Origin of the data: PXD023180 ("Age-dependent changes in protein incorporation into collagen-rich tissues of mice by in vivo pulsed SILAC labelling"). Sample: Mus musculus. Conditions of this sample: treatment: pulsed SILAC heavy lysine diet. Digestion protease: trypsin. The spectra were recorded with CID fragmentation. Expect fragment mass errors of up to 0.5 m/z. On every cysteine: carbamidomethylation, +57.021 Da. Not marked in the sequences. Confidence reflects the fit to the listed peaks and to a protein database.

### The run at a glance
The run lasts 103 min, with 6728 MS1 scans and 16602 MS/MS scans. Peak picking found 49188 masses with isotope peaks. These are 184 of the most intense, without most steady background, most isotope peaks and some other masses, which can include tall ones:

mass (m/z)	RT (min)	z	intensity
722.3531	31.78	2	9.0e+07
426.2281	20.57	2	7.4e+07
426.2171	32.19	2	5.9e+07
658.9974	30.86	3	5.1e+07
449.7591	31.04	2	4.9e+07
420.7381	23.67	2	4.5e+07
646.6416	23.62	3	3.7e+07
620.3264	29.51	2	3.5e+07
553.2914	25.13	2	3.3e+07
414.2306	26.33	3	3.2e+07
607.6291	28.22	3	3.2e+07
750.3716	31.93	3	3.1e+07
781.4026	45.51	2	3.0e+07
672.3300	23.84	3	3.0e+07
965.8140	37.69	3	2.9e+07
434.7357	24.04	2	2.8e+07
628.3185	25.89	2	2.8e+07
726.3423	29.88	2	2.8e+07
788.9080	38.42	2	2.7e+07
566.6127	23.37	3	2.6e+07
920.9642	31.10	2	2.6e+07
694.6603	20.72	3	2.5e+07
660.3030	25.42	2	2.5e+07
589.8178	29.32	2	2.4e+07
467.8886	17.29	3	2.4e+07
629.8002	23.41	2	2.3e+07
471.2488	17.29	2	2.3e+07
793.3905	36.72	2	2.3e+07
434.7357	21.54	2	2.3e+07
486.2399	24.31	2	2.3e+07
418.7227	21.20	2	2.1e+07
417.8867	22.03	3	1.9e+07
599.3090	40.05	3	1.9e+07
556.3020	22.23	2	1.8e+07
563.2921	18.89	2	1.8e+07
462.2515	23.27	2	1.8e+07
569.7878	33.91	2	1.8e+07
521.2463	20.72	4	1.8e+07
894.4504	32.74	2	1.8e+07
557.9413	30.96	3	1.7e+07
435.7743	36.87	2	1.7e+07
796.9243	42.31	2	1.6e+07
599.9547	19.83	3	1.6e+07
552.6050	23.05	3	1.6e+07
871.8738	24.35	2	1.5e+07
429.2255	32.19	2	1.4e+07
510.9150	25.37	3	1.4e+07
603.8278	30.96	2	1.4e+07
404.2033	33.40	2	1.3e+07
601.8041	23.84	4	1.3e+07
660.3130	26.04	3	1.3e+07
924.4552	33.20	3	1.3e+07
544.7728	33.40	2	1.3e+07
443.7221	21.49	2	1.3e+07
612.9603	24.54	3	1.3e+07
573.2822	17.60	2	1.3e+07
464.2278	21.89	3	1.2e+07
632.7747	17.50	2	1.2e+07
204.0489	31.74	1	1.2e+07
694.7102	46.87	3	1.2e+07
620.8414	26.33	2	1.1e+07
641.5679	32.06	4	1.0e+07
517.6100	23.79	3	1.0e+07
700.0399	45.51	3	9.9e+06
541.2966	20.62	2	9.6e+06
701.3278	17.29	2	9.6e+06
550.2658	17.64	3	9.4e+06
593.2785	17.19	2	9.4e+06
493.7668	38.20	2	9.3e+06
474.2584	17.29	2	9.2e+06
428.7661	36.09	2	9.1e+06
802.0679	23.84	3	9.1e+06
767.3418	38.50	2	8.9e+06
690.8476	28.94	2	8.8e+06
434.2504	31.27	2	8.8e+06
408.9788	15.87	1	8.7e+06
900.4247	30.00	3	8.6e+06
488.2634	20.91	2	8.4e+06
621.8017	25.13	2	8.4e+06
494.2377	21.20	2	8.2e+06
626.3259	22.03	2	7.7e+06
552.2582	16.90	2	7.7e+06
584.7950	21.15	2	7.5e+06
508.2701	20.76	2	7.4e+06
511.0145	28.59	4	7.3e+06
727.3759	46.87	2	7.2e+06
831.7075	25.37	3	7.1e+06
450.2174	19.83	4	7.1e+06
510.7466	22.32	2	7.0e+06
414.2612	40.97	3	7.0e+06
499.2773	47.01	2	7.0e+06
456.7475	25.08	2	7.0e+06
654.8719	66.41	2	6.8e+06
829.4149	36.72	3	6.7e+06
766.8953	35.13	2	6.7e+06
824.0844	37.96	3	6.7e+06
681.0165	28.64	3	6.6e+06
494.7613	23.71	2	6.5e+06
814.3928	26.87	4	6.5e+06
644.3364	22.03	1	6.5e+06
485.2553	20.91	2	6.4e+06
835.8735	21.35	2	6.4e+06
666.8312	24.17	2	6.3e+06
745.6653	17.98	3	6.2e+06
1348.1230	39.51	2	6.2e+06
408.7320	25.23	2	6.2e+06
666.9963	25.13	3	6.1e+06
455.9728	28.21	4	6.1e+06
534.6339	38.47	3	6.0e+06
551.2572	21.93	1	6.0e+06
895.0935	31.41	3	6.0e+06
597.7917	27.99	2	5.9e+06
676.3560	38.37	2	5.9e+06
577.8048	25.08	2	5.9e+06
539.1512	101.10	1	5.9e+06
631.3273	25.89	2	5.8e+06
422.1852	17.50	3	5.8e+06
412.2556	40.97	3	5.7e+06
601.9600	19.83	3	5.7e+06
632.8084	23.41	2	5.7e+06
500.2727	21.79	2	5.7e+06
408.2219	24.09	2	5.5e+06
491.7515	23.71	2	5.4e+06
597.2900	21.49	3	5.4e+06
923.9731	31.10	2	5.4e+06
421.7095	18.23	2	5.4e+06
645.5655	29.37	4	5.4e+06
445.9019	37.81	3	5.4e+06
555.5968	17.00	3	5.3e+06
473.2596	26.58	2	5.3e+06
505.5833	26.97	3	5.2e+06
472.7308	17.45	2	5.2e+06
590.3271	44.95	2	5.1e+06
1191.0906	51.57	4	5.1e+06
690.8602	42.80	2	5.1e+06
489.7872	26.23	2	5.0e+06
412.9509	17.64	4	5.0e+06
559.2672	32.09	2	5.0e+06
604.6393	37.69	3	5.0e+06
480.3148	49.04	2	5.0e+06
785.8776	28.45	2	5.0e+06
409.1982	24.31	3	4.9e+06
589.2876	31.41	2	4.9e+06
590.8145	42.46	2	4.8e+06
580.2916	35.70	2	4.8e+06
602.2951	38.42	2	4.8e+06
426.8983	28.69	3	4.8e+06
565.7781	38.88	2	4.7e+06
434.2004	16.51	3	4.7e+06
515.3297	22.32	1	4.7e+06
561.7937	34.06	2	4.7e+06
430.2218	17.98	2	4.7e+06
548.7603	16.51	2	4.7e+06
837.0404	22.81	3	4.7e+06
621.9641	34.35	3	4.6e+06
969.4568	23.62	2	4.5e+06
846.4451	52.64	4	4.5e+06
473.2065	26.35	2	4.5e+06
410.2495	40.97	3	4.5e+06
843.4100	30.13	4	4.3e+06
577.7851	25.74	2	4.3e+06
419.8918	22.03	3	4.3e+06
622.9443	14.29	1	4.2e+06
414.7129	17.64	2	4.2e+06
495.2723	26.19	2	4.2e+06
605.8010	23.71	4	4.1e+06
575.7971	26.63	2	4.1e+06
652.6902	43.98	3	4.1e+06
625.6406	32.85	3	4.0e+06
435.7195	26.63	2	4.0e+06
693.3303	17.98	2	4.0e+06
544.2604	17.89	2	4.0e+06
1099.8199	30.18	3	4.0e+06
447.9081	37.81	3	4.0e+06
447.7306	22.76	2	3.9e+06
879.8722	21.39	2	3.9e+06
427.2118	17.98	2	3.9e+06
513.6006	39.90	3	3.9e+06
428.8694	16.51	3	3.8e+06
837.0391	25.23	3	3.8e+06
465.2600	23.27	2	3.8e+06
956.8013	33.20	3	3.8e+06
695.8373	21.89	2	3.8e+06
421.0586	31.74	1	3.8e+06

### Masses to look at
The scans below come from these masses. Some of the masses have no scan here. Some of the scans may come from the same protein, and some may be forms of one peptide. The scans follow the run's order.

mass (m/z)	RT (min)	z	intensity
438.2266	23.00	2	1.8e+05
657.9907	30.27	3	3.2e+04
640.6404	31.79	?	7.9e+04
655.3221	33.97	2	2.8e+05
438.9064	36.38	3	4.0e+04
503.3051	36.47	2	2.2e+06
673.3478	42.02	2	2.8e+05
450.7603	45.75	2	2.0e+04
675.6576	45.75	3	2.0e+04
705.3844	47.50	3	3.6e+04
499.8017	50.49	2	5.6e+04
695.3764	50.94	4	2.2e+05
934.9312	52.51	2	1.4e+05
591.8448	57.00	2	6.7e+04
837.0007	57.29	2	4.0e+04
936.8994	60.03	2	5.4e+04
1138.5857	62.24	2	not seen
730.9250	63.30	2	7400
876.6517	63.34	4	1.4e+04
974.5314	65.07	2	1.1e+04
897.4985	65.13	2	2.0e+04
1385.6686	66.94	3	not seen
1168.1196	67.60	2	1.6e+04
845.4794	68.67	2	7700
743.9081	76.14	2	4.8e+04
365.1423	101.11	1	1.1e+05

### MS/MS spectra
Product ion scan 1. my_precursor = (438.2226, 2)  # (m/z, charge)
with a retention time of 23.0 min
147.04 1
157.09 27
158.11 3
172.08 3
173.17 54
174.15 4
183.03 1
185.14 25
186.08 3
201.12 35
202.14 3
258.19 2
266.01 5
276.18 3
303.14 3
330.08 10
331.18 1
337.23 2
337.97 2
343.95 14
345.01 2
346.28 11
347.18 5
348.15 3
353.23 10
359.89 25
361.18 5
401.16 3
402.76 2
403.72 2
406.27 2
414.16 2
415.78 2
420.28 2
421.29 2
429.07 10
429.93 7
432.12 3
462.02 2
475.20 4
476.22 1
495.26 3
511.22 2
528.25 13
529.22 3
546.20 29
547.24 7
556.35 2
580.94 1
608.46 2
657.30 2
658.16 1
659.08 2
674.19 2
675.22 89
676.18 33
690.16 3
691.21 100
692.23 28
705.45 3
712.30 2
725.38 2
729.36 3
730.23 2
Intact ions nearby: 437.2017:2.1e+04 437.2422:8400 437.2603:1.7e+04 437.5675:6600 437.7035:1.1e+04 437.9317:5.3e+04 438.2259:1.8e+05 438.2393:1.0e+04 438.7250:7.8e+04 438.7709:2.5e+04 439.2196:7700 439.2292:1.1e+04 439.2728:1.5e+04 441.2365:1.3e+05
Fragment assignments:
157.09 → a(2)
185.14 → b(2)
330.08 → b(3)-H2O
346.28 → y(5) 2+
402.76 → y(6) 2+
414.16 → y(3)
429.07 → precursor-H2O 2+
528.25 → y(4)
529.22 → y(4) isotope
691.21 → y(5)
692.23 → y(5) isotope
Peptide: AIYNNM[Oxidation]K[Label:13C(6)]
Confidence in the match: strong, 95%
Could also be: none

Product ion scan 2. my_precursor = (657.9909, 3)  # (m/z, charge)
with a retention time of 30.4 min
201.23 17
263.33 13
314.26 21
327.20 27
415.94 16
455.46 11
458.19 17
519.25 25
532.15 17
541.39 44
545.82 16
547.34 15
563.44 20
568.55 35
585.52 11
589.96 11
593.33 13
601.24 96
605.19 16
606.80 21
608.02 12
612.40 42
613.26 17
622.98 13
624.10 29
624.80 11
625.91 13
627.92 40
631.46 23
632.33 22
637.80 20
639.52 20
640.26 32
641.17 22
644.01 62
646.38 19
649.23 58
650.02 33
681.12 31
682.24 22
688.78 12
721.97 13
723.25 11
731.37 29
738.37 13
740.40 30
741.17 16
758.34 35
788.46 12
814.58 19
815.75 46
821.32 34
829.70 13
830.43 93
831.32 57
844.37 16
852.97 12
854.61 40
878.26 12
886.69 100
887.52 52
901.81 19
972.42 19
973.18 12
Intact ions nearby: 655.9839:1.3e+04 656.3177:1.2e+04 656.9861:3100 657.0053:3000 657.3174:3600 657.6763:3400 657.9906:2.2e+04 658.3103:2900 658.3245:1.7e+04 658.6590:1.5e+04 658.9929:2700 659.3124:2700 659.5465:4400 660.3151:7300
Fragment assignments:
201.23 → b(2)
314.26 → b(3)
327.20 → y(3)
519.25 → b(5)
541.39 → y(5)
612.40 → y(6)
613.26 → y(6) isotope
681.12 → b(11) 2+
740.40 → y(7)
814.58 → b(14)-H2O 2+
854.61 → y(8)
886.69 → y(15) 2+
Peptide: AELAK[Label:13C(6)]YM[Oxidation]CENQATISSK[Label:13C(6)]
Confidence in the match: very strong, 99%
Could also be: none

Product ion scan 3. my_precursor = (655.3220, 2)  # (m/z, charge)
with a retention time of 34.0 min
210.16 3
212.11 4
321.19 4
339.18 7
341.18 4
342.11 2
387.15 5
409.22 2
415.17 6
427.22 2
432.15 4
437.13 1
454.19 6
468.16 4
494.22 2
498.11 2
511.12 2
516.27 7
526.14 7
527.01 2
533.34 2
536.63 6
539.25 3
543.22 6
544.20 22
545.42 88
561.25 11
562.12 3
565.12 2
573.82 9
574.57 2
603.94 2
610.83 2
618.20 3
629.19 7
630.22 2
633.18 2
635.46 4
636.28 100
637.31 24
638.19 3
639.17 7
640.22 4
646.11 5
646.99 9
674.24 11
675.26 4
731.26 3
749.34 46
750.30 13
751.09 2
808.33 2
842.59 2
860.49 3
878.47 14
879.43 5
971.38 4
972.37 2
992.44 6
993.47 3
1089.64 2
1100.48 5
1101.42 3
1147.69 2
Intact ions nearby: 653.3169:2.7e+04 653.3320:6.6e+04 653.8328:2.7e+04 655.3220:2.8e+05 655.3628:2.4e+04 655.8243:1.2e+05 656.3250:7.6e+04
Fragment assignments:
210.16 → y(2)
321.19 → y(3)-H2O
339.18 → y(3)
415.17 → b(4)-NH3
432.15 → b(4)
468.16 → y(4)
533.34 → a(5)
539.25 → y(5)
543.22 → b(5)-H2O
544.20 → b(5)-NH3
545.42 → y(10) 2+
561.25 → b(5)
562.12 → b(5) isotope
573.82 → y(11) 2+
618.20 → y(6)-H2O
636.28 → y(6)
637.31 → y(6) isotope
646.99 → precursor-NH3 2+
674.24 → b(6)
675.26 → b(6) isotope
749.34 → y(7)
750.30 → y(7) isotope
860.49 → y(8)-H2O
878.47 → y(8)
879.43 → y(8) isotope
971.38 → b(9)
972.37 → b(9) isotope
992.44 → y(9)
993.47 → y(9) isotope
1089.64 → y(10)
1100.48 → b(10)
1101.42 → b(10) isotope
Peptide: YGPNELPAEEGK[Label:13C(6)]
Confidence in the match: very strong, 99%
Could also be: none

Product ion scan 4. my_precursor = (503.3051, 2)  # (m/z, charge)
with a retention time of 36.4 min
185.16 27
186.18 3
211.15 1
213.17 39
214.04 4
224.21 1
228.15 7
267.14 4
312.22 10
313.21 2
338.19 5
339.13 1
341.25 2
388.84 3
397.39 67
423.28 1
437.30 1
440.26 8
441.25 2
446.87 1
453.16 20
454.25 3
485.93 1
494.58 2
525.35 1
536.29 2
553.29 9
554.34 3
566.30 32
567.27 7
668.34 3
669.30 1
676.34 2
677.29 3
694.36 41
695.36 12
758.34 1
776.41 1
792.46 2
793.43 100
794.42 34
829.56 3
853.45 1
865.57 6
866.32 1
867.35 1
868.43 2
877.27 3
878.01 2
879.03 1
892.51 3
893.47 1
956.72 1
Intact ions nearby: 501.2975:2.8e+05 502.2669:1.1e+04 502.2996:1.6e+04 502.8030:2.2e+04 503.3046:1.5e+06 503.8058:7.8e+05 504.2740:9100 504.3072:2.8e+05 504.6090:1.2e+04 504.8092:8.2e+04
Fragment assignments: nothing assigned
Peptide: no confident match

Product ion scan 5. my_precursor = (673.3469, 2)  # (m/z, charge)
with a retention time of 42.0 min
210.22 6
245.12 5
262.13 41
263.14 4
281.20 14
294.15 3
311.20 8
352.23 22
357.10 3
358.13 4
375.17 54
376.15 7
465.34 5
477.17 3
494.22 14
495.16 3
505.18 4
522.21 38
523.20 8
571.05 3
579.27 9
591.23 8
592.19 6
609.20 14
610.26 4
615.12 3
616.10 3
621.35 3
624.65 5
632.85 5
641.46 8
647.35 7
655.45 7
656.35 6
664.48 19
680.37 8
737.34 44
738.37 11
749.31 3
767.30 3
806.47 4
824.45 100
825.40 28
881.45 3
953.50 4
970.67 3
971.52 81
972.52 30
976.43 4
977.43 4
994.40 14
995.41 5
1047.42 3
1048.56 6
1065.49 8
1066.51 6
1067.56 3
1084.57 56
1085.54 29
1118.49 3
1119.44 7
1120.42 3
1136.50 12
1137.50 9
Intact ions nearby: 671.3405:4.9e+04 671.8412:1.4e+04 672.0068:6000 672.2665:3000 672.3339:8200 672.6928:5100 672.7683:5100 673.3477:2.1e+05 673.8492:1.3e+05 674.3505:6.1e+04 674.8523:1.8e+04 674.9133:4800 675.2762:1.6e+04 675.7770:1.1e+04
Fragment assignments:
210.22 → y(2)
245.12 → b(2)-NH3
262.13 → b(2)
281.20 → y(3)
352.23 → y(4)
357.10 → b(3)-H2O
358.13 → b(3)-NH3
375.17 → b(3)
376.15 → b(3) isotope
465.34 → y(5)
494.22 → a(4)
505.18 → b(4)-NH3
522.21 → b(4)
523.20 → b(4) isotope
579.27 → y(6)
591.23 → b(5)-H2O
609.20 → b(5)
610.26 → b(5) isotope
664.48 → precursor-H2O 2+
680.37 → y(7)
737.34 → y(8)
738.37 → y(8) isotope
749.31 → b(7)-H2O
767.30 → b(7)
806.47 → y(9)-H2O
824.45 → y(9)
825.40 → y(9) isotope
881.45 → b(8)
953.50 → y(10)-H2O
971.52 → y(10)
972.52 → y(10) isotope
976.43 → b(9)-H2O
977.43 → b(9)-NH3
994.40 → b(9)
995.41 → b(9) isotope
1047.42 → b(10)-H2O
1048.56 → b(10)-NH3
1065.49 → b(10)
1084.57 → y(11)
1085.54 → y(11) isotope
1118.49 → b(11)-H2O
1119.44 → b(11)-NH3
1120.42 → b(11)-NH3 isotope
1136.50 → b(11)
1137.50 → b(11) isotope
Peptide: NM[Oxidation]LFSGTNIAAGK[Label:13C(6)]
Confidence in the match: very strong, 99%
Could also be: none

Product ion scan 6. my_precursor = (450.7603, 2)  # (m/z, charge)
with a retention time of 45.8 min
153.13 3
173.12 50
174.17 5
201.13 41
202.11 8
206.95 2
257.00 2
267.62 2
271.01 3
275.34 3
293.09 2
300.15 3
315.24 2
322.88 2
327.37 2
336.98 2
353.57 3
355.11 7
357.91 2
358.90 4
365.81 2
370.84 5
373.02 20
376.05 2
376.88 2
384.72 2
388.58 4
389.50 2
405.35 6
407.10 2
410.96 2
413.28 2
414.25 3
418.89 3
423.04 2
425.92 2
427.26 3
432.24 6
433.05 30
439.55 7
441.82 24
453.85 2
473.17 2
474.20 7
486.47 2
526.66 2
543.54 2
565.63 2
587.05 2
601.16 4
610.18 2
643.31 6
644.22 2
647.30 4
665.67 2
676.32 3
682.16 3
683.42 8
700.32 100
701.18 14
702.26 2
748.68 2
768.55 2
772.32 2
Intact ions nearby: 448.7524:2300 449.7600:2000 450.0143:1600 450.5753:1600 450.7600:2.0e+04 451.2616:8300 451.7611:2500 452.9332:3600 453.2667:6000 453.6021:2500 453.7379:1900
Fragment assignments:
153.13 → y(1)
173.12 → a(2)
201.13 → b(2)
300.15 → y(2)
413.28 → y(3)
441.82 → precursor-H2O 2+
601.16 → b(6)
643.31 → y(5)
644.22 → y(5) isotope
700.32 → y(6)
701.18 → y(6) isotope
Peptide: SLGTELFK[Label:13C(6)]
Confidence in the match: very strong, 99%
Could also be: none

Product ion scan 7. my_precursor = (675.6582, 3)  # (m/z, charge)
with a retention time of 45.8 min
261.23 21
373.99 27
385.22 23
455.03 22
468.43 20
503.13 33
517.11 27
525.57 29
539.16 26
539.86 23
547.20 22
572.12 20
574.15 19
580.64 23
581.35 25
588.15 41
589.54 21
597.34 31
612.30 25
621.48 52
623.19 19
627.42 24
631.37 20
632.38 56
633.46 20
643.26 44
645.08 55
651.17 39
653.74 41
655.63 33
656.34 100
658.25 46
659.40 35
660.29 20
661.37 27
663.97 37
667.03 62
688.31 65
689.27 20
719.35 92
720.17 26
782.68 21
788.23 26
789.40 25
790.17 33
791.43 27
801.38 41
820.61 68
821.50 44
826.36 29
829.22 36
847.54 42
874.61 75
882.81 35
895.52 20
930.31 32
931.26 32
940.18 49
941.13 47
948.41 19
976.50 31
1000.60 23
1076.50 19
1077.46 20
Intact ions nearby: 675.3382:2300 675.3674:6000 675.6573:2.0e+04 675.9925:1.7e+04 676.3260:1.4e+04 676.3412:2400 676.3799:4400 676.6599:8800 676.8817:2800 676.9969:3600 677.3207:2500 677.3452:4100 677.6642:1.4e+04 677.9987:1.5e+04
Fragment assignments:
261.23 → y(2)
373.99 → y(3)
385.22 → b(3)
503.13 → y(4)
525.57 → y(9) 2+
539.16 → b(8) 2+
632.38 → y(5)
633.46 → y(5) isotope
643.26 → b(5)
653.74 → b(10) 2+
719.35 → y(6)
720.17 → y(6) isotope
826.36 → b(13) 2+
829.22 → b(6)
847.54 → y(7)
882.81 → b(14) 2+
940.18 → b(15) 2+
948.41 → y(8)
976.50 → b(7)
1077.46 → b(8)
Peptide: REVEEWFTTQSEELNK
Confidence in the match: very strong, 99%
Could also be: none

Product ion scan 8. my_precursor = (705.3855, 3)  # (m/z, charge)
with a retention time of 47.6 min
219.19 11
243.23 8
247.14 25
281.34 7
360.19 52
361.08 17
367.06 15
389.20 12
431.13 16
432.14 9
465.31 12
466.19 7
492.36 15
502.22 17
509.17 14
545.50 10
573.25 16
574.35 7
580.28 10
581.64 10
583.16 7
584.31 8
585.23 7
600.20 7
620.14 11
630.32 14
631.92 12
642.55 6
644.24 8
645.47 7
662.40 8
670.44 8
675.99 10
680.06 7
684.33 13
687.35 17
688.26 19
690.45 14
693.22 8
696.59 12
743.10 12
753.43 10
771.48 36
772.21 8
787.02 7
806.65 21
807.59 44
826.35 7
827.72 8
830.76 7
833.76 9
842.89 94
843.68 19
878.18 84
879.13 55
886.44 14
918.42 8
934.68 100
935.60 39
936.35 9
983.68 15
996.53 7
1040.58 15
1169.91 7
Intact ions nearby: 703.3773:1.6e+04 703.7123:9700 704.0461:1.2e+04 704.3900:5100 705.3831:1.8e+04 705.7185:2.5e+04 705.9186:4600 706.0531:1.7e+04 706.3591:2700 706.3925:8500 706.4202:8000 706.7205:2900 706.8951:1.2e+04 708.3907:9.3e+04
Fragment assignments:
219.19 → a(2)
247.14 → b(2)
281.34 → y(2)
360.19 → b(3)
361.08 → b(3) isotope
431.13 → b(4)
465.31 → y(4)
502.22 → b(5)
573.25 → b(6)
574.35 → b(6) isotope
580.28 → y(5)
600.20 → y(10) 2+
630.32 → b(7)
687.35 → b(8)
743.10 → y(13) 2+
771.48 → y(14) 2+
842.89 → y(16) 2+
878.18 → y(17) 2+
934.68 → y(18) 2+ or y(8)
Peptide: M[Oxidation]VLAAAGGVEHQQLLDLAQK[Label:13C(6)]
Confidence in the match: very strong, 99%
Could also be: none

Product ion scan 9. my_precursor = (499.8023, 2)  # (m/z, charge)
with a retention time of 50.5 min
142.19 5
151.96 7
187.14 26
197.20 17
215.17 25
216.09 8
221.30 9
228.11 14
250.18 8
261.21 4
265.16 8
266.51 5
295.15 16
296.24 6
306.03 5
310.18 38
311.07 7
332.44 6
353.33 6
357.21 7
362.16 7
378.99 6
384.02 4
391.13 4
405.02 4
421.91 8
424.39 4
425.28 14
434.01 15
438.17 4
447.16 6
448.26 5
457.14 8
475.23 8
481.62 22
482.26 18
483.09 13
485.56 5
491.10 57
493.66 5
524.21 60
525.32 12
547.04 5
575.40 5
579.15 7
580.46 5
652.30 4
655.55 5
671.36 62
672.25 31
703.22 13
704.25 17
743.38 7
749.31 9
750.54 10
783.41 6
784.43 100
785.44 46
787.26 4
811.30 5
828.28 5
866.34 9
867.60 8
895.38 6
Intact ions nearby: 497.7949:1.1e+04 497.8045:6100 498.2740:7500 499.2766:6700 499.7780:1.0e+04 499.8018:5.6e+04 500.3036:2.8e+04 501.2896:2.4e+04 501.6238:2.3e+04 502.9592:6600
Fragment assignments:
187.14 → a(2)
197.20 → b(2)-H2O
215.17 → b(2)
310.18 → b(3)-H2O
353.33 → y(3)
475.23 → b(4)
491.10 → precursor-H2O 2+
524.21 → y(5)
525.32 → y(5) isotope
671.36 → y(6)
672.25 → y(6) isotope
784.43 → y(7)
785.44 → y(7) isotope
Peptide: LTLFGNSLK[Label:13C(6)]
Confidence in the match: very strong, 99%
Could also be: none

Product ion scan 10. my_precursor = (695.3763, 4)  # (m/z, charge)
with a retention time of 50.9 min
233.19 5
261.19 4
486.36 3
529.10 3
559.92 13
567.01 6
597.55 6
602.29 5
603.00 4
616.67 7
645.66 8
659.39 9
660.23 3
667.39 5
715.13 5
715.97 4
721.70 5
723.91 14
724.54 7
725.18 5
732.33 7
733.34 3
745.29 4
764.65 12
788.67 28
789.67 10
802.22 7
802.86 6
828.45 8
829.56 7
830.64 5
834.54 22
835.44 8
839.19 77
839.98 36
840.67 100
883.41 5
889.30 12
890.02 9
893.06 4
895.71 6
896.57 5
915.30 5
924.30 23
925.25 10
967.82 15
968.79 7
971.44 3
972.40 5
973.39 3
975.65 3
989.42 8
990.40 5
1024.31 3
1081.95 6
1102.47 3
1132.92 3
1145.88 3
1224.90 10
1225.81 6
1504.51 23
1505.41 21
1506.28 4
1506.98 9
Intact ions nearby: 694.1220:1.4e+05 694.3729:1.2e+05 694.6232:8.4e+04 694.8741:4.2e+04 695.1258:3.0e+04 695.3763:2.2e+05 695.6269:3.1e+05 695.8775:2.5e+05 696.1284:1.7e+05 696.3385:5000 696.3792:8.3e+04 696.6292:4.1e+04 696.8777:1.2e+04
Fragment assignments:
233.19 → a(2)
261.19 → b(2)
559.92 → y(15) 3+
567.01 → y(10) 2+
659.39 → y(12) 2+
723.91 → y(13) 2+
732.33 → b(7)
733.34 → b(7) isotope
828.45 → b(8)-NH3
839.19 → y(15) 2+
889.30 → y(25) 3+
895.71 → y(16) 2+
924.30 → y(17) 2+
967.82 → y(18) 2+
971.44 → b(10)-H2O
972.40 → b(10)-NH3
973.39 → b(10)-NH3 isotope
989.42 → b(10)
990.40 → b(10) isotope
1024.31 → y(19) 2+
1102.47 → b(11)
1132.92 → y(10)
1145.88 → y(22) 2+
Peptide: IFNNGADLSGITEENAPLK[Label:13C(6)]LSQAVHK[Label:13C(6)]
Confidence in the match: very strong, 99%
Could also be: none

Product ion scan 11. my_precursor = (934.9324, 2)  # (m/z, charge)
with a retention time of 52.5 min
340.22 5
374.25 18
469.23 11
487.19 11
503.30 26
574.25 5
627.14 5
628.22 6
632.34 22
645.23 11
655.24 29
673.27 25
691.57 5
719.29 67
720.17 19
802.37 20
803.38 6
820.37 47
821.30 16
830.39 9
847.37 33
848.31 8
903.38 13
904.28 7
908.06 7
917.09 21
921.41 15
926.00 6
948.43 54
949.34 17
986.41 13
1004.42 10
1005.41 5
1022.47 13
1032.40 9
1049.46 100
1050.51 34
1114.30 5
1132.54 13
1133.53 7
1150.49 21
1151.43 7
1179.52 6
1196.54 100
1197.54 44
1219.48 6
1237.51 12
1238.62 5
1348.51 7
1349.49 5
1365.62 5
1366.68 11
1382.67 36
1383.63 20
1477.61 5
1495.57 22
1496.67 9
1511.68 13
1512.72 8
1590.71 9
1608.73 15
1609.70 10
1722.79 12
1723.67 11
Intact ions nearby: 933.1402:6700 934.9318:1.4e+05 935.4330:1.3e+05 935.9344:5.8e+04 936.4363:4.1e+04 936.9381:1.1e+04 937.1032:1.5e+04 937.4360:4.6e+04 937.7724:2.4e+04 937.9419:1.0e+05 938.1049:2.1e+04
Relative to scan 7, the neutral mass is about 156.10 Da lighter. The peaks in common include scan 7's y(3), y(4), y(5), y(6), y(7) and y(8). Shifted by that mass: that scan's b(5) to 487.19 (b(4) here), b(6) to 673.27 (b(5) here), b(7) to 820.37 (b(6) here), b(8) to 921.41 (b(7) here).
Fragment assignments:
340.22 → b(3)-H2O
374.25 → y(3)
469.23 → b(4)-H2O
487.19 → b(4)
503.30 → y(4)
632.34 → y(5)
645.23 → a(5)
655.24 → b(5)-H2O
673.27 → b(5)
719.29 → y(6)
720.17 → y(6) isotope
802.37 → b(6)-H2O
803.38 → b(6)-H2O isotope
820.37 → b(6)
821.30 → b(6) isotope
830.39 → y(7)-NH3
847.37 → y(7)
848.31 → y(7) isotope
903.38 → b(7)-H2O
904.28 → b(7)-H2O isotope
921.41 → b(7)
926.00 → precursor-H2O 2+
948.43 → y(8)
949.34 → y(8) isotope
1004.42 → b(8)-H2O
1022.47 → b(8)
1032.40 → y(9)-NH3
1049.46 → y(9)
1050.51 → y(9) isotope
1132.54 → b(9)-H2O
1150.49 → b(9)
1151.43 → b(9) isotope
1179.52 → y(10)-NH3
1196.54 → y(10)
1197.54 → y(10) isotope
1219.48 → b(10)-H2O
1237.51 → b(10)
1238.62 → b(10) isotope
1348.51 → b(11)-H2O
1365.62 → y(11)-NH3
1366.68 → b(11)
1382.67 → y(11)
1383.63 → y(11) isotope
1477.61 → b(12)-H2O
1495.57 → b(12)
1496.67 → b(12) isotope
1511.68 → y(12)
1512.72 → y(12) isotope
1590.71 → b(13)-H2O
1608.73 → b(13)
1609.70 → b(13) isotope
1722.79 → b(14) or y(14)-NH3
Peptide: EVEEWFTTQSEELNK
Confidence in the match: very strong, 99%
Could also be: none

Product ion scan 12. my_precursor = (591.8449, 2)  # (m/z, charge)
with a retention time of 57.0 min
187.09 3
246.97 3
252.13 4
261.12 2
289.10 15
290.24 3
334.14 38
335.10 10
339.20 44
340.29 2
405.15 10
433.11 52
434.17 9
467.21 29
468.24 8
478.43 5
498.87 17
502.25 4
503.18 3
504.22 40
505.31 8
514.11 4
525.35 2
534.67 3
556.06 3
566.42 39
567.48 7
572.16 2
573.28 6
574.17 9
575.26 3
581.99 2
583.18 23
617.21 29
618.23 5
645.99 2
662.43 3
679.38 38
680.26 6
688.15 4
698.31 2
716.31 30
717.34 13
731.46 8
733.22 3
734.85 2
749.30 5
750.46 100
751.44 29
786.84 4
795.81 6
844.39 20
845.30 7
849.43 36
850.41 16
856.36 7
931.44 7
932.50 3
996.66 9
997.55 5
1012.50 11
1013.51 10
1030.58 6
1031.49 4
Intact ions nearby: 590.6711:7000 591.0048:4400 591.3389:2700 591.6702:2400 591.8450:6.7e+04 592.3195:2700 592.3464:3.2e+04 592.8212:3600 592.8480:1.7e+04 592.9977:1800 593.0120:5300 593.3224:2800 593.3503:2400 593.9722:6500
Fragment assignments:
187.09 → b(2)
252.13 → y(2)
334.14 → b(3)
339.20 → y(3)
405.15 → a(4)
433.11 → b(4)
434.17 → b(4) isotope
467.21 → y(4)
468.24 → y(4) isotope
498.87 → y(9) 2+
504.22 → b(5)
505.31 → b(5) isotope
566.42 → y(5)
567.48 → y(5) isotope
617.21 → b(6)
618.23 → b(6) isotope
662.43 → y(6)-NH3
679.38 → y(6)
680.26 → y(6) isotope
698.31 → b(7)-H2O
716.31 → b(7)
717.34 → b(7) isotope
750.46 → y(7)
751.44 → y(7) isotope
844.39 → b(8)
845.30 → b(8) isotope
849.43 → y(8)
850.41 → y(8) isotope
931.44 → b(9)
932.50 → b(9) isotope
996.66 → y(9)
997.55 → y(9) isotope
1012.50 → b(10)-H2O
1030.58 → b(10)
1031.49 → b(10) isotope
Peptide: DAFVAIVQSVK[Label:13C(6)]
Confidence in the match: very strong, 99%
Could also be: none

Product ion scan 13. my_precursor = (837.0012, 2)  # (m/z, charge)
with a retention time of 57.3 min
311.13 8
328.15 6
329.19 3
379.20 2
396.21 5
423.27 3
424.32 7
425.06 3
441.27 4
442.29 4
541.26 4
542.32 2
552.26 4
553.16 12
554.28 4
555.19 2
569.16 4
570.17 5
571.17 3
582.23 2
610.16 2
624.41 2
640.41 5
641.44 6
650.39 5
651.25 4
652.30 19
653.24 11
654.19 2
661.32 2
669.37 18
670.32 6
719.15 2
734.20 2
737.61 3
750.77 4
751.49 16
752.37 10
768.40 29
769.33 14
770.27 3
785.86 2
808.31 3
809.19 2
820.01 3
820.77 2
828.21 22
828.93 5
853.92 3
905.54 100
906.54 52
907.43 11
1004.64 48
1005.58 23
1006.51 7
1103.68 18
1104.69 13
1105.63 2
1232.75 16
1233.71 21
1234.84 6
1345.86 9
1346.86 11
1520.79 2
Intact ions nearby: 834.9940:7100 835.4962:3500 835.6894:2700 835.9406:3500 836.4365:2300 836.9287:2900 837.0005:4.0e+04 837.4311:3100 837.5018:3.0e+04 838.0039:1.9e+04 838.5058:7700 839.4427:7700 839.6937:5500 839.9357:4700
Fragment assignments:
311.13 → b(3)-NH3
328.15 → b(3)
379.20 → y(3)
423.27 → b(4)-H2O
424.32 → b(4)-NH3
441.27 → b(4)
552.26 → b(5)-H2O
553.16 → b(5)-NH3
554.28 → b(5)-NH3 isotope
570.17 → b(5)
571.17 → b(5) isotope
641.44 → a(6)
650.39 → y(6)
652.30 → b(6)-NH3
669.37 → b(6)
670.32 → b(6) isotope
737.61 → y(14) 2+
751.49 → b(7)-NH3
752.37 → b(7)-NH3 isotope
768.40 → b(7)
769.33 → b(7) isotope
828.21 → precursor-H2O 2+
905.54 → y(9)
906.54 → y(9) isotope
1004.64 → y(10)
1005.58 → y(10) isotope
1103.68 → y(11)
1104.69 → y(11) isotope
1232.75 → y(12)
1345.86 → y(13)
1520.79 → b(15)
Peptide: QAQIEVVPSASALIIK[Label:13C(6)]
Confidence in the match: very strong, 99%
Could also be: none

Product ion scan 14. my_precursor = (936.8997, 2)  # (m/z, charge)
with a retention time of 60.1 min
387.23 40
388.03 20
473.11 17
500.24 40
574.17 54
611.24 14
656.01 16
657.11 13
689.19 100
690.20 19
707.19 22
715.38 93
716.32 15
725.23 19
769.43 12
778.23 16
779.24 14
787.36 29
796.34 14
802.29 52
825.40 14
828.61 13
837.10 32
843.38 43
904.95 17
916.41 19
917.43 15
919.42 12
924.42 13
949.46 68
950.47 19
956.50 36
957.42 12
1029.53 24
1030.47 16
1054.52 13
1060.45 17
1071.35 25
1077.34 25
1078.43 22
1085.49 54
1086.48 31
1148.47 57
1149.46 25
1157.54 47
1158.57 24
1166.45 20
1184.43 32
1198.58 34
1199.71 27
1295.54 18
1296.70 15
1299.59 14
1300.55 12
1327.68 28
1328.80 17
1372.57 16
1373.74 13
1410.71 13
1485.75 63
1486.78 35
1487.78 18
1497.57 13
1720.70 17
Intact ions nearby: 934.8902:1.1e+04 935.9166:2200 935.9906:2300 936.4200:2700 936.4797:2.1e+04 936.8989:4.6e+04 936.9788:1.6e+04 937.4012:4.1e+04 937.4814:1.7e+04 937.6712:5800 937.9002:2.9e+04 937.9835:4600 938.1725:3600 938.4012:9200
Fragment assignments:
473.11 → y(3)
574.17 → y(4)
689.19 → y(5)
690.20 → y(5) isotope
707.19 → b(6)-H2O
725.23 → b(6)
778.23 → b(7)-H2O
796.34 → b(7)
802.29 → y(6)
837.10 → y(13) 2+
924.42 → b(8)
949.46 → y(7)
950.47 → y(7) isotope
1060.45 → y(8)-NH3
1071.35 → b(9)
1077.34 → y(8)
1078.43 → y(8) isotope
1148.47 → y(9)
1149.46 → y(9) isotope
1166.45 → b(10)-H2O
1184.43 → b(10)
1295.54 → y(10)
1296.70 → y(10) isotope
1299.59 → b(11)
1300.55 → b(11) isotope
1372.57 → a(12)
1720.70 → b(14)
Peptide: TVM[Oxidation]DDFAQFLDTCCK[Label:13C(6)]
Confidence in the match: very strong, 99%
Could also be: none

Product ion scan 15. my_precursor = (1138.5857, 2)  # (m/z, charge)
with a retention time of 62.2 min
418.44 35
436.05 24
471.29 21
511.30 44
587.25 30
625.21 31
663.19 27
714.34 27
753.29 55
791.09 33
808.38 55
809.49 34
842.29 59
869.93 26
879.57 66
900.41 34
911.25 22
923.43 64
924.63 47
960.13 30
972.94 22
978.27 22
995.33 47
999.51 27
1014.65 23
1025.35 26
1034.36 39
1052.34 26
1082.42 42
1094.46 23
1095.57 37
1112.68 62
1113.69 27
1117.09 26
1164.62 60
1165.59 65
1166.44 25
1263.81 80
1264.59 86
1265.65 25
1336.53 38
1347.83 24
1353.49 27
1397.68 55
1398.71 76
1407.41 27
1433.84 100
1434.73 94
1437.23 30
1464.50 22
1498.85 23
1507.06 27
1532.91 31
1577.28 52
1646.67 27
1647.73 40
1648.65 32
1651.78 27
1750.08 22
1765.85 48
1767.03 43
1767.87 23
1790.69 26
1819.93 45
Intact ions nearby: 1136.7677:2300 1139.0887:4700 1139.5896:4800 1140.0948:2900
Fragment assignments:
511.30 → y(4)
625.21 → y(5)
753.29 → y(6)
900.41 → b(10)
923.43 → y(8)
1094.46 → b(12)-H2O
1112.68 → b(12)
1113.69 → b(12) isotope
1164.62 → y(10)
1263.81 → y(11)
1353.49 → b(14)
1433.84 → y(13)
1434.73 → y(13) isotope
1532.91 → y(14)
1646.67 → y(16)
1651.78 → b(17)
1765.85 → b(18)
1767.03 → b(18) isotope
Peptide: TNELGDGGVGLVLQGLQNPTCK[Label:13C(6)]
Confidence in the match: strong, 90%
Could also be: none

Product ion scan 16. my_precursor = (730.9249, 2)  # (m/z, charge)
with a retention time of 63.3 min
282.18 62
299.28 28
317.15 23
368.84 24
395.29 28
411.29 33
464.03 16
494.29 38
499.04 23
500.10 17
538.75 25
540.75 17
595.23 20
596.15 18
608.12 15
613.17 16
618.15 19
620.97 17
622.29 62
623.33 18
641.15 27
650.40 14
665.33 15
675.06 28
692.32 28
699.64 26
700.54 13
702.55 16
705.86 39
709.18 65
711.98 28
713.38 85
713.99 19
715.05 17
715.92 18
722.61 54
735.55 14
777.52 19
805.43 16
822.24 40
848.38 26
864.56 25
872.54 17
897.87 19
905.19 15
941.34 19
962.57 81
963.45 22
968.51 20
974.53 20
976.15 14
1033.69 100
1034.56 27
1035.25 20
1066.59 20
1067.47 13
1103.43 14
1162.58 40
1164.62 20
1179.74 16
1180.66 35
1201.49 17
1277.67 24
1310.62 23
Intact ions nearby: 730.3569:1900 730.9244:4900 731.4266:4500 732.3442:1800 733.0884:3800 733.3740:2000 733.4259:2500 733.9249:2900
Fragment assignments:
282.18 → y(2)
299.28 → b(3)
395.29 → y(3)
411.29 → b(4)-NH3
494.29 → y(4)
499.04 → b(5)
595.23 → b(6)-H2O
613.17 → b(6)
622.29 → y(5)
623.33 → y(5) isotope
702.55 → y(12) 2+
735.55 → y(6)
848.38 → y(7)
962.57 → y(8)
963.45 → y(8) isotope
1033.69 → y(9)
1034.56 → y(9) isotope
1066.59 → b(10)
1067.47 → b(10) isotope
1162.58 → y(10)
1179.74 → b(11)
Peptide: GQLEANLLQVLEK[Label:13C(6)]
Confidence in the match: very strong, 99%
Could also be: none

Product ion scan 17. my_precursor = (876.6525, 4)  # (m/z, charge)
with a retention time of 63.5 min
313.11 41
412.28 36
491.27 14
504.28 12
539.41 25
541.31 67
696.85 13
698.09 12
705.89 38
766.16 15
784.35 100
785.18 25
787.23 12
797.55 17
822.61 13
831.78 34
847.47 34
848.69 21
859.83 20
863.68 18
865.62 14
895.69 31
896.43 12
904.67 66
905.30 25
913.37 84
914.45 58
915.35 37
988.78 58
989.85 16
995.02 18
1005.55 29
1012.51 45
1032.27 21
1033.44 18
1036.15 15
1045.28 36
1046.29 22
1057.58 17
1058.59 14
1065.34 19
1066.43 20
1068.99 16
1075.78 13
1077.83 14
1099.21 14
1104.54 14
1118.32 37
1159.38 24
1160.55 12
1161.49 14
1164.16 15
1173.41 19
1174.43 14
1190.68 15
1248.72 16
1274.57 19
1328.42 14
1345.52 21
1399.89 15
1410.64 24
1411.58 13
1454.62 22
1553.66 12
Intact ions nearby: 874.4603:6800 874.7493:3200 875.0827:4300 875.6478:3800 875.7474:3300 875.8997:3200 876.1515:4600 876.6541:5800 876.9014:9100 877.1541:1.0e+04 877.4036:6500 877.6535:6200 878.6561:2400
Fragment assignments:
313.11 → y(2)
412.28 → y(3)
541.31 → y(4)
696.85 → b(19) 3+ or b(12)-H2O 2+
705.89 → b(12) 2+
784.35 → y(6)
785.18 → y(6) isotope
797.55 → b(7)
831.78 → b(23) 3+
847.47 → b(15) 2+
896.43 → y(7)-NH3
913.37 → y(7)
914.45 → y(7) isotope
988.78 → b(27) 3+
1012.51 → y(8)
1099.21 → y(29) 3+
1159.38 → y(9)
1160.55 → y(9) isotope
1173.41 → b(22) 2+
1274.57 → y(10)
1345.52 → y(11)
1410.64 → b(12)
1411.58 → b(12) isotope
Peptide: AHCLSEVEHDTMPADLPAIAADFVEDQEVCK[Label:13C(6)]
Confidence in the match: very strong, 99%
Could also be: none

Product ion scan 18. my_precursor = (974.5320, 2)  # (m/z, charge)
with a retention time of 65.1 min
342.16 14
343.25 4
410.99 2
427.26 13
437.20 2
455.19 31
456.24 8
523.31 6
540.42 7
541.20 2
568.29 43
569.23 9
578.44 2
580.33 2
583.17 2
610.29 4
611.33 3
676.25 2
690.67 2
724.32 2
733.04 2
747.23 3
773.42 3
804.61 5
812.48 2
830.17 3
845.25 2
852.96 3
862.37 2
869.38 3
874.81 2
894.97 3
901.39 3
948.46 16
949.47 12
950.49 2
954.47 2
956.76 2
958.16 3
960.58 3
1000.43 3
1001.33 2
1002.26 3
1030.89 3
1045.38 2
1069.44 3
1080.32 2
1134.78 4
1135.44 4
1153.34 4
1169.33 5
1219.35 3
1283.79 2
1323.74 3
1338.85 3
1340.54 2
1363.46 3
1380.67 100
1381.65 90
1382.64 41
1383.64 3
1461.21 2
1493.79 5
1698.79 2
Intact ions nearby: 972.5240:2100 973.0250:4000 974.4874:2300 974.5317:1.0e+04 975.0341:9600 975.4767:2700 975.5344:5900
Fragment assignments:
342.16 → b(3)
427.26 → a(4)
437.20 → b(4)-H2O
455.19 → b(4)
456.24 → b(4) isotope
523.31 → y(4)
540.42 → a(5)
568.29 → b(5)
569.23 → b(5) isotope
610.29 → y(5)
948.46 → y(8)
949.47 → y(8) isotope
1000.43 → b(9)
1001.33 → b(9) isotope
1380.67 → y(12)
1381.65 → y(12) isotope
1493.79 → y(13)
1698.79 → b(15)
Peptide: IIDLIPDGYPQISCLPK[Label:13C(6)]
Confidence in the match: very strong, 99%
Could also be: none

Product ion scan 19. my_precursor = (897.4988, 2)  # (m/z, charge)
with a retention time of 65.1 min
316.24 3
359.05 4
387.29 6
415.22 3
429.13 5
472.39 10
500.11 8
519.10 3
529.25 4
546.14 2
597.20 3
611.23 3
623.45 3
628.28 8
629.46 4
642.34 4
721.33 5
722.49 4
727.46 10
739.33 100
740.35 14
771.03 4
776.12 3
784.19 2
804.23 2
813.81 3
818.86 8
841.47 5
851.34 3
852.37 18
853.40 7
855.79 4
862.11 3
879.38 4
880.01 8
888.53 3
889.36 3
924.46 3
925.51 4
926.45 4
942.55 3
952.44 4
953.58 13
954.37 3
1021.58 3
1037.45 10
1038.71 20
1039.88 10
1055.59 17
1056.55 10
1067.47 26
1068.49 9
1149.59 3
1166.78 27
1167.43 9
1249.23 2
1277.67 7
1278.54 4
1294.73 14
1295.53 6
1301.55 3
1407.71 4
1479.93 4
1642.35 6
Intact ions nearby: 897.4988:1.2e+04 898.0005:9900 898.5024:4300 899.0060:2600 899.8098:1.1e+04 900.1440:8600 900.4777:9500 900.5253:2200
Fragment assignments:
316.24 → b(3)
387.29 → b(4)
415.22 → y(3)
472.39 → a(5)
500.11 → b(5)
529.25 → y(4)
611.23 → b(6)-NH3
628.28 → b(6)
629.46 → b(6) isotope
642.34 → y(5)
721.33 → y(6)-H2O
727.46 → b(7)
739.33 → y(6)
740.35 → y(6) isotope
841.47 → b(8)
852.37 → y(7)
853.40 → y(7) isotope
862.11 → y(15) 2+
888.53 → precursor-H2O 2+
924.46 → b(9)-H2O
925.51 → b(9)-NH3
942.55 → b(9)
953.58 → y(8)
1037.45 → b(10)-H2O
1038.71 → b(10)-NH3
1039.88 → b(10)-NH3 isotope
1055.59 → b(10)
1056.55 → b(10) isotope
1067.47 → y(9)
1068.49 → y(9) isotope
1149.59 → y(10)-NH3
1166.78 → y(10)
1277.67 → y(11)-NH3
1278.54 → y(11)-NH3 isotope
1294.73 → y(11)
1295.53 → y(11) isotope
1407.71 → y(12)
Peptide: APFALQVNTLPLNFDK[Label:13C(6)]
Confidence in the match: very strong, 99%
Could also be: none

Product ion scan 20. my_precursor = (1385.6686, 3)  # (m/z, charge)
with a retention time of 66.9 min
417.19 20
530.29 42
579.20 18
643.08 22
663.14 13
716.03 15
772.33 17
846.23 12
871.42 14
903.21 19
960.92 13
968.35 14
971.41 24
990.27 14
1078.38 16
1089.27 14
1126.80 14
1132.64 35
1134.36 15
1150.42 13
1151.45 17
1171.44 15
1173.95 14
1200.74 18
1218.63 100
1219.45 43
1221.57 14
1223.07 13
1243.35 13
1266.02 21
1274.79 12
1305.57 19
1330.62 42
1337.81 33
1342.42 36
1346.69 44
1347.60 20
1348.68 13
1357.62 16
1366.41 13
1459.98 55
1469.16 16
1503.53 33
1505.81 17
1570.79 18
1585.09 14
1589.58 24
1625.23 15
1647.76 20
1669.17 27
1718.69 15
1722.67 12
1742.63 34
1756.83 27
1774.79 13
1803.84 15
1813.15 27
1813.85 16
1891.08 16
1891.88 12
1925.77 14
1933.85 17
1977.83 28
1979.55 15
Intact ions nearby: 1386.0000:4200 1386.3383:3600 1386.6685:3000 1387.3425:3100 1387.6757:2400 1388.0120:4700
Fragment assignments:
417.19 → y(3)
530.29 → y(4)
772.33 → y(6)
903.21 → b(7)-H2O
971.41 → y(8)
990.27 → b(16) 2+
1089.27 → b(18) 2+
1132.64 → b(19) 2+
1150.42 → b(9)
1218.63 → y(10)
1219.45 → y(10) isotope
1330.62 → y(23) 2+
1342.42 → y(34) 3+
1346.69 → y(11)
1347.60 → y(11) isotope
1366.41 → b(11)
1469.16 → b(25) 2+
1503.53 → b(26)-H2O 2+ or b(26)-NH3 2+
1570.79 → y(13)-NH3
1722.67 → b(14)
1803.84 → y(15)
1813.15 → b(31) 2+
1891.08 → y(16)
1891.88 → y(16) isotope
1933.85 → b(33) 2+
1977.83 → y(17)
Peptide: EVEEWFTTQSEELNKQVVSSSEQLQSCQAEIIELR isolated at M+1
Confidence in the match: moderate, 65%
Could also be: EVEEWFTTQSEELNKQ[Deamidated]VVSSSEQLQSCQAEIIELR, very weak, 10%; EVEEWFTTQSEELN[Deamidated]KQVVSSSEQLQSCQAEIIELR, very weak, 5%

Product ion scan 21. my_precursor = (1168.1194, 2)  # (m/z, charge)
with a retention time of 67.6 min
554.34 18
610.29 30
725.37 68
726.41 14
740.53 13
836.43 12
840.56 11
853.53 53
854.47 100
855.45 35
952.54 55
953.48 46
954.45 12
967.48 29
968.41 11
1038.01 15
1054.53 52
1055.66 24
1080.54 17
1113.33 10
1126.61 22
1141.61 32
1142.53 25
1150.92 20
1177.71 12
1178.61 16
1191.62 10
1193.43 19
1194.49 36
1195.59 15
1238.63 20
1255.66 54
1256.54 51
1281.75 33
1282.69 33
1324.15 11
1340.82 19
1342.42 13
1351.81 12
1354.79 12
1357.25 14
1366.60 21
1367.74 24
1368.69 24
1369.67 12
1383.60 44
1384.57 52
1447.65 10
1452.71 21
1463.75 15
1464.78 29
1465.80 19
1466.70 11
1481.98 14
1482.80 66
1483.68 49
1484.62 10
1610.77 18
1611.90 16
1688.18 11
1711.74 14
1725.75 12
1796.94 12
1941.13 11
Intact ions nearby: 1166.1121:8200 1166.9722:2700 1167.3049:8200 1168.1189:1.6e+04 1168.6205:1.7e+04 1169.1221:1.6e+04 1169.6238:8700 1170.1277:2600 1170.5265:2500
Fragment assignments:
554.34 → b(5)
610.29 → y(5)
725.37 → y(6)
726.41 → y(6) isotope
740.53 → b(7)
836.43 → y(7)-H2O or b(8)-NH3
853.53 → b(8)
854.47 → y(7)
855.45 → y(7) isotope
952.54 → b(9)
967.48 → y(8)
968.41 → y(8) isotope
1054.53 → y(9)
1055.66 → y(9) isotope
1080.54 → b(10)
1141.61 → y(10)
1142.53 → y(10) isotope
1177.71 → b(11)-NH3
1238.63 → y(11)-NH3
1255.66 → y(11)
1256.54 → y(11) isotope
1281.75 → b(12)
1282.69 → b(12) isotope
1366.60 → y(12)-NH3
1368.69 → b(13)
1369.67 → b(13) isotope
1383.60 → y(12)
1463.75 → b(14)-H2O
1464.78 → b(14)-NH3
1465.80 → b(14)-NH3 isotope
1482.80 → y(13)
1483.68 → y(13) isotope
1610.77 → b(15)
1611.90 → b(15) isotope
1725.75 → b(16)
Peptide: VVELLADIVQNSSLEDSQIEK[Label:13C(6)]
Confidence in the match: very strong, 99%
Could also be: none

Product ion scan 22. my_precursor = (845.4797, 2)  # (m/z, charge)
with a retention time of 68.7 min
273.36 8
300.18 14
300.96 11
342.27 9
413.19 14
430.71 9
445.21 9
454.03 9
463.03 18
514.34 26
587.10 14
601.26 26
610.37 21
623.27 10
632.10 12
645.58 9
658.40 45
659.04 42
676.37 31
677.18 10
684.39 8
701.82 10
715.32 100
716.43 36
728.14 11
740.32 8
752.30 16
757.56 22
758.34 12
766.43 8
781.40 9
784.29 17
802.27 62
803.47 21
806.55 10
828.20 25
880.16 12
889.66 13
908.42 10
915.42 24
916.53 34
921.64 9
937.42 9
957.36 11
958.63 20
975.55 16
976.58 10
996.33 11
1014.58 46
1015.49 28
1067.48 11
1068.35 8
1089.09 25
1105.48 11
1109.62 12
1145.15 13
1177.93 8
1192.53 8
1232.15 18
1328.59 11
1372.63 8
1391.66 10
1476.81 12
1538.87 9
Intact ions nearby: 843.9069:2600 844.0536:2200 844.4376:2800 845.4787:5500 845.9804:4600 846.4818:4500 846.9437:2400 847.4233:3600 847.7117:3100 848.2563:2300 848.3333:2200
Fragment assignments:
300.18 → y(2)
413.19 → y(3)
514.34 → y(4)
601.26 → y(5)
658.40 → y(6)
676.37 → b(6)
677.18 → b(6) isotope
715.32 → y(7)
716.43 → y(7) isotope
757.56 → b(7)-H2O
784.29 → y(8)-H2O
802.27 → y(8)
915.42 → y(9)
957.36 → b(9)-H2O
975.55 → b(9)
976.58 → b(9) isotope
1014.58 → y(10)
1109.62 → y(11)-H2O
1328.59 → y(13)
1372.63 → b(14)-H2O
Peptide: TLFSNIVLSGGSTLFK[Label:13C(6)]
Confidence in the match: very strong, 99%
Could also be: none

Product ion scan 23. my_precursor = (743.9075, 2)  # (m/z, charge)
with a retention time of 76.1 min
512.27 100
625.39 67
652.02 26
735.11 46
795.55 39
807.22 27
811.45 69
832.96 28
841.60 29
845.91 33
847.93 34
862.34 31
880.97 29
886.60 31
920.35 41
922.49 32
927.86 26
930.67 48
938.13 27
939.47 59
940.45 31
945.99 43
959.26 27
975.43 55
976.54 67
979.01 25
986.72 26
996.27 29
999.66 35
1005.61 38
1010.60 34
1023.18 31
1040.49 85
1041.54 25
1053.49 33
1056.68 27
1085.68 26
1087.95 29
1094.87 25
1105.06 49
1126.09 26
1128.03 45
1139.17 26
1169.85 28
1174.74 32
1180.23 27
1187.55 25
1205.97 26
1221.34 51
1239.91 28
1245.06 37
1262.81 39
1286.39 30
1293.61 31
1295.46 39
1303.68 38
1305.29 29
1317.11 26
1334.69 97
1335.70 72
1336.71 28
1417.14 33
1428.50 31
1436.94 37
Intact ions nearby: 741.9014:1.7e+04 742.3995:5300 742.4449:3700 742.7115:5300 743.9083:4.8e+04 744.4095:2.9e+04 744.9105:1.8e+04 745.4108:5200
Fragment assignments:
512.27 → y(4)
625.39 → y(5)
652.02 → y(10) 2+
735.11 → precursor-H2O 2+
811.45 → y(6)
862.34 → b(7)
939.47 → y(7)
940.45 → y(7) isotope
975.43 → b(8)
1040.49 → y(8)
1041.54 → y(8) isotope
1187.55 → y(9)
1334.69 → b(11)
1335.70 → b(11) isotope
Peptide: ALDFTQWLM[Oxidation]VLK[Label:13C(6)]
Confidence in the match: very strong, 99%
Could also be: none

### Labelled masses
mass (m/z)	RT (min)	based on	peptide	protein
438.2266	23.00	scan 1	AIYNNM[Oxidation]K[Label:13C(6)]	Atp2a1 (or a close relative)
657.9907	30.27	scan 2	AELAK[Label:13C(6)]YM[Oxidation]CENQATISSK[Label:13C(6)]	Alb
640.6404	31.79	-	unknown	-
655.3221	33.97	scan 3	YGPNELPAEEGK[Label:13C(6)]	Atp2a1
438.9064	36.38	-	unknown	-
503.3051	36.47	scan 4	unknown	-
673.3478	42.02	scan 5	NM[Oxidation]LFSGTNIAAGK[Label:13C(6)]	Atp2a1 (or a close relative)
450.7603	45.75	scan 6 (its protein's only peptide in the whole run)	SLGTELFK[Label:13C(6)]	Myh2 (rests on one peptide)
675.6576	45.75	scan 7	REVEEWFTTQSEELNK	Krt34 (or a close relative)
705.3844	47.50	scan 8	M[Oxidation]VLAAAGGVEHQQLLDLAQK[Label:13C(6)]	Uqcrc1
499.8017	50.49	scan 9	LTLFGNSLK[Label:13C(6)]	Lrrc15
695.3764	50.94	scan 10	IFNNGADLSGITEENAPLK[Label:13C(6)]LSQAVHK[Label:13C(6)]	Serpina1c (or a close relative)
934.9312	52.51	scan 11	EVEEWFTTQSEELNK	Krt34 (or a close relative)
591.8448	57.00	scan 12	DAFVAIVQSVK[Label:13C(6)]	Anxa6
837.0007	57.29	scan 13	QAQIEVVPSASALIIK[Label:13C(6)]	Rpl12
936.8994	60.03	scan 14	TVM[Oxidation]DDFAQFLDTCCK[Label:13C(6)]	Alb
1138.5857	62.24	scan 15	TNELGDGGVGLVLQGLQNPTCK[Label:13C(6)]	Rnh1
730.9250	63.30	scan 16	GQLEANLLQVLEK[Label:13C(6)]	Krt80 (or a close relative)
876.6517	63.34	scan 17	AHCLSEVEHDTMPADLPAIAADFVEDQEVCK[Label:13C(6)]	Alb
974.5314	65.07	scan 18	IIDLIPDGYPQISCLPK[Label:13C(6)]	Atp1b3
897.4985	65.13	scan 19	APFALQVNTLPLNFDK[Label:13C(6)]	Pzp
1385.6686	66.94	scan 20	EVEEWFTTQSEELNKQVVSSSEQLQSCQAEIIELR isolated at M+1 (modification uncertain)	Krt34 (or a close relative)
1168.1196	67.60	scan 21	VVELLADIVQNSSLEDSQIEK[Label:13C(6)]	Uqcrc1
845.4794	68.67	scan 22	TLFSNIVLSGGSTLFK[Label:13C(6)]	Actr1a (or a close relative)
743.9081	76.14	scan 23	ALDFTQWLM[Oxidation]VLK[Label:13C(6)]	Atp2a1
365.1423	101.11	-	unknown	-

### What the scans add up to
- Scans 1, 3, 5 and 23: 4 peptides of Sarcoplasmic/endoplasmic reticulum calcium ATPase 1 (Atp2a1, Q8R429). These scans cover residues 36-47, 206-218, 752-758 and 961-972 of its 994 residues. 2 of the peptides could also come from a close relative.
- Scans 2, 14 and 17: 3 peptides of Albumin (Alb, P07724). These scans cover residues 282-298, 311-341 and 570-584 of its 608 residues.
- Scans 7, 11 and 20: 3 peptides of Keratin, type I cuticular Ha4 (Krt34, Q9D646). These scans cover residues 241-276 of its 392 residues.
- Scans 8 and 21: 2 peptides of Cytochrome b-c1 complex subunit 1, mitochondrial (Uqcrc1, Q9CZ13). These scans cover residues 143-163 and 229-248 of its 480 residues.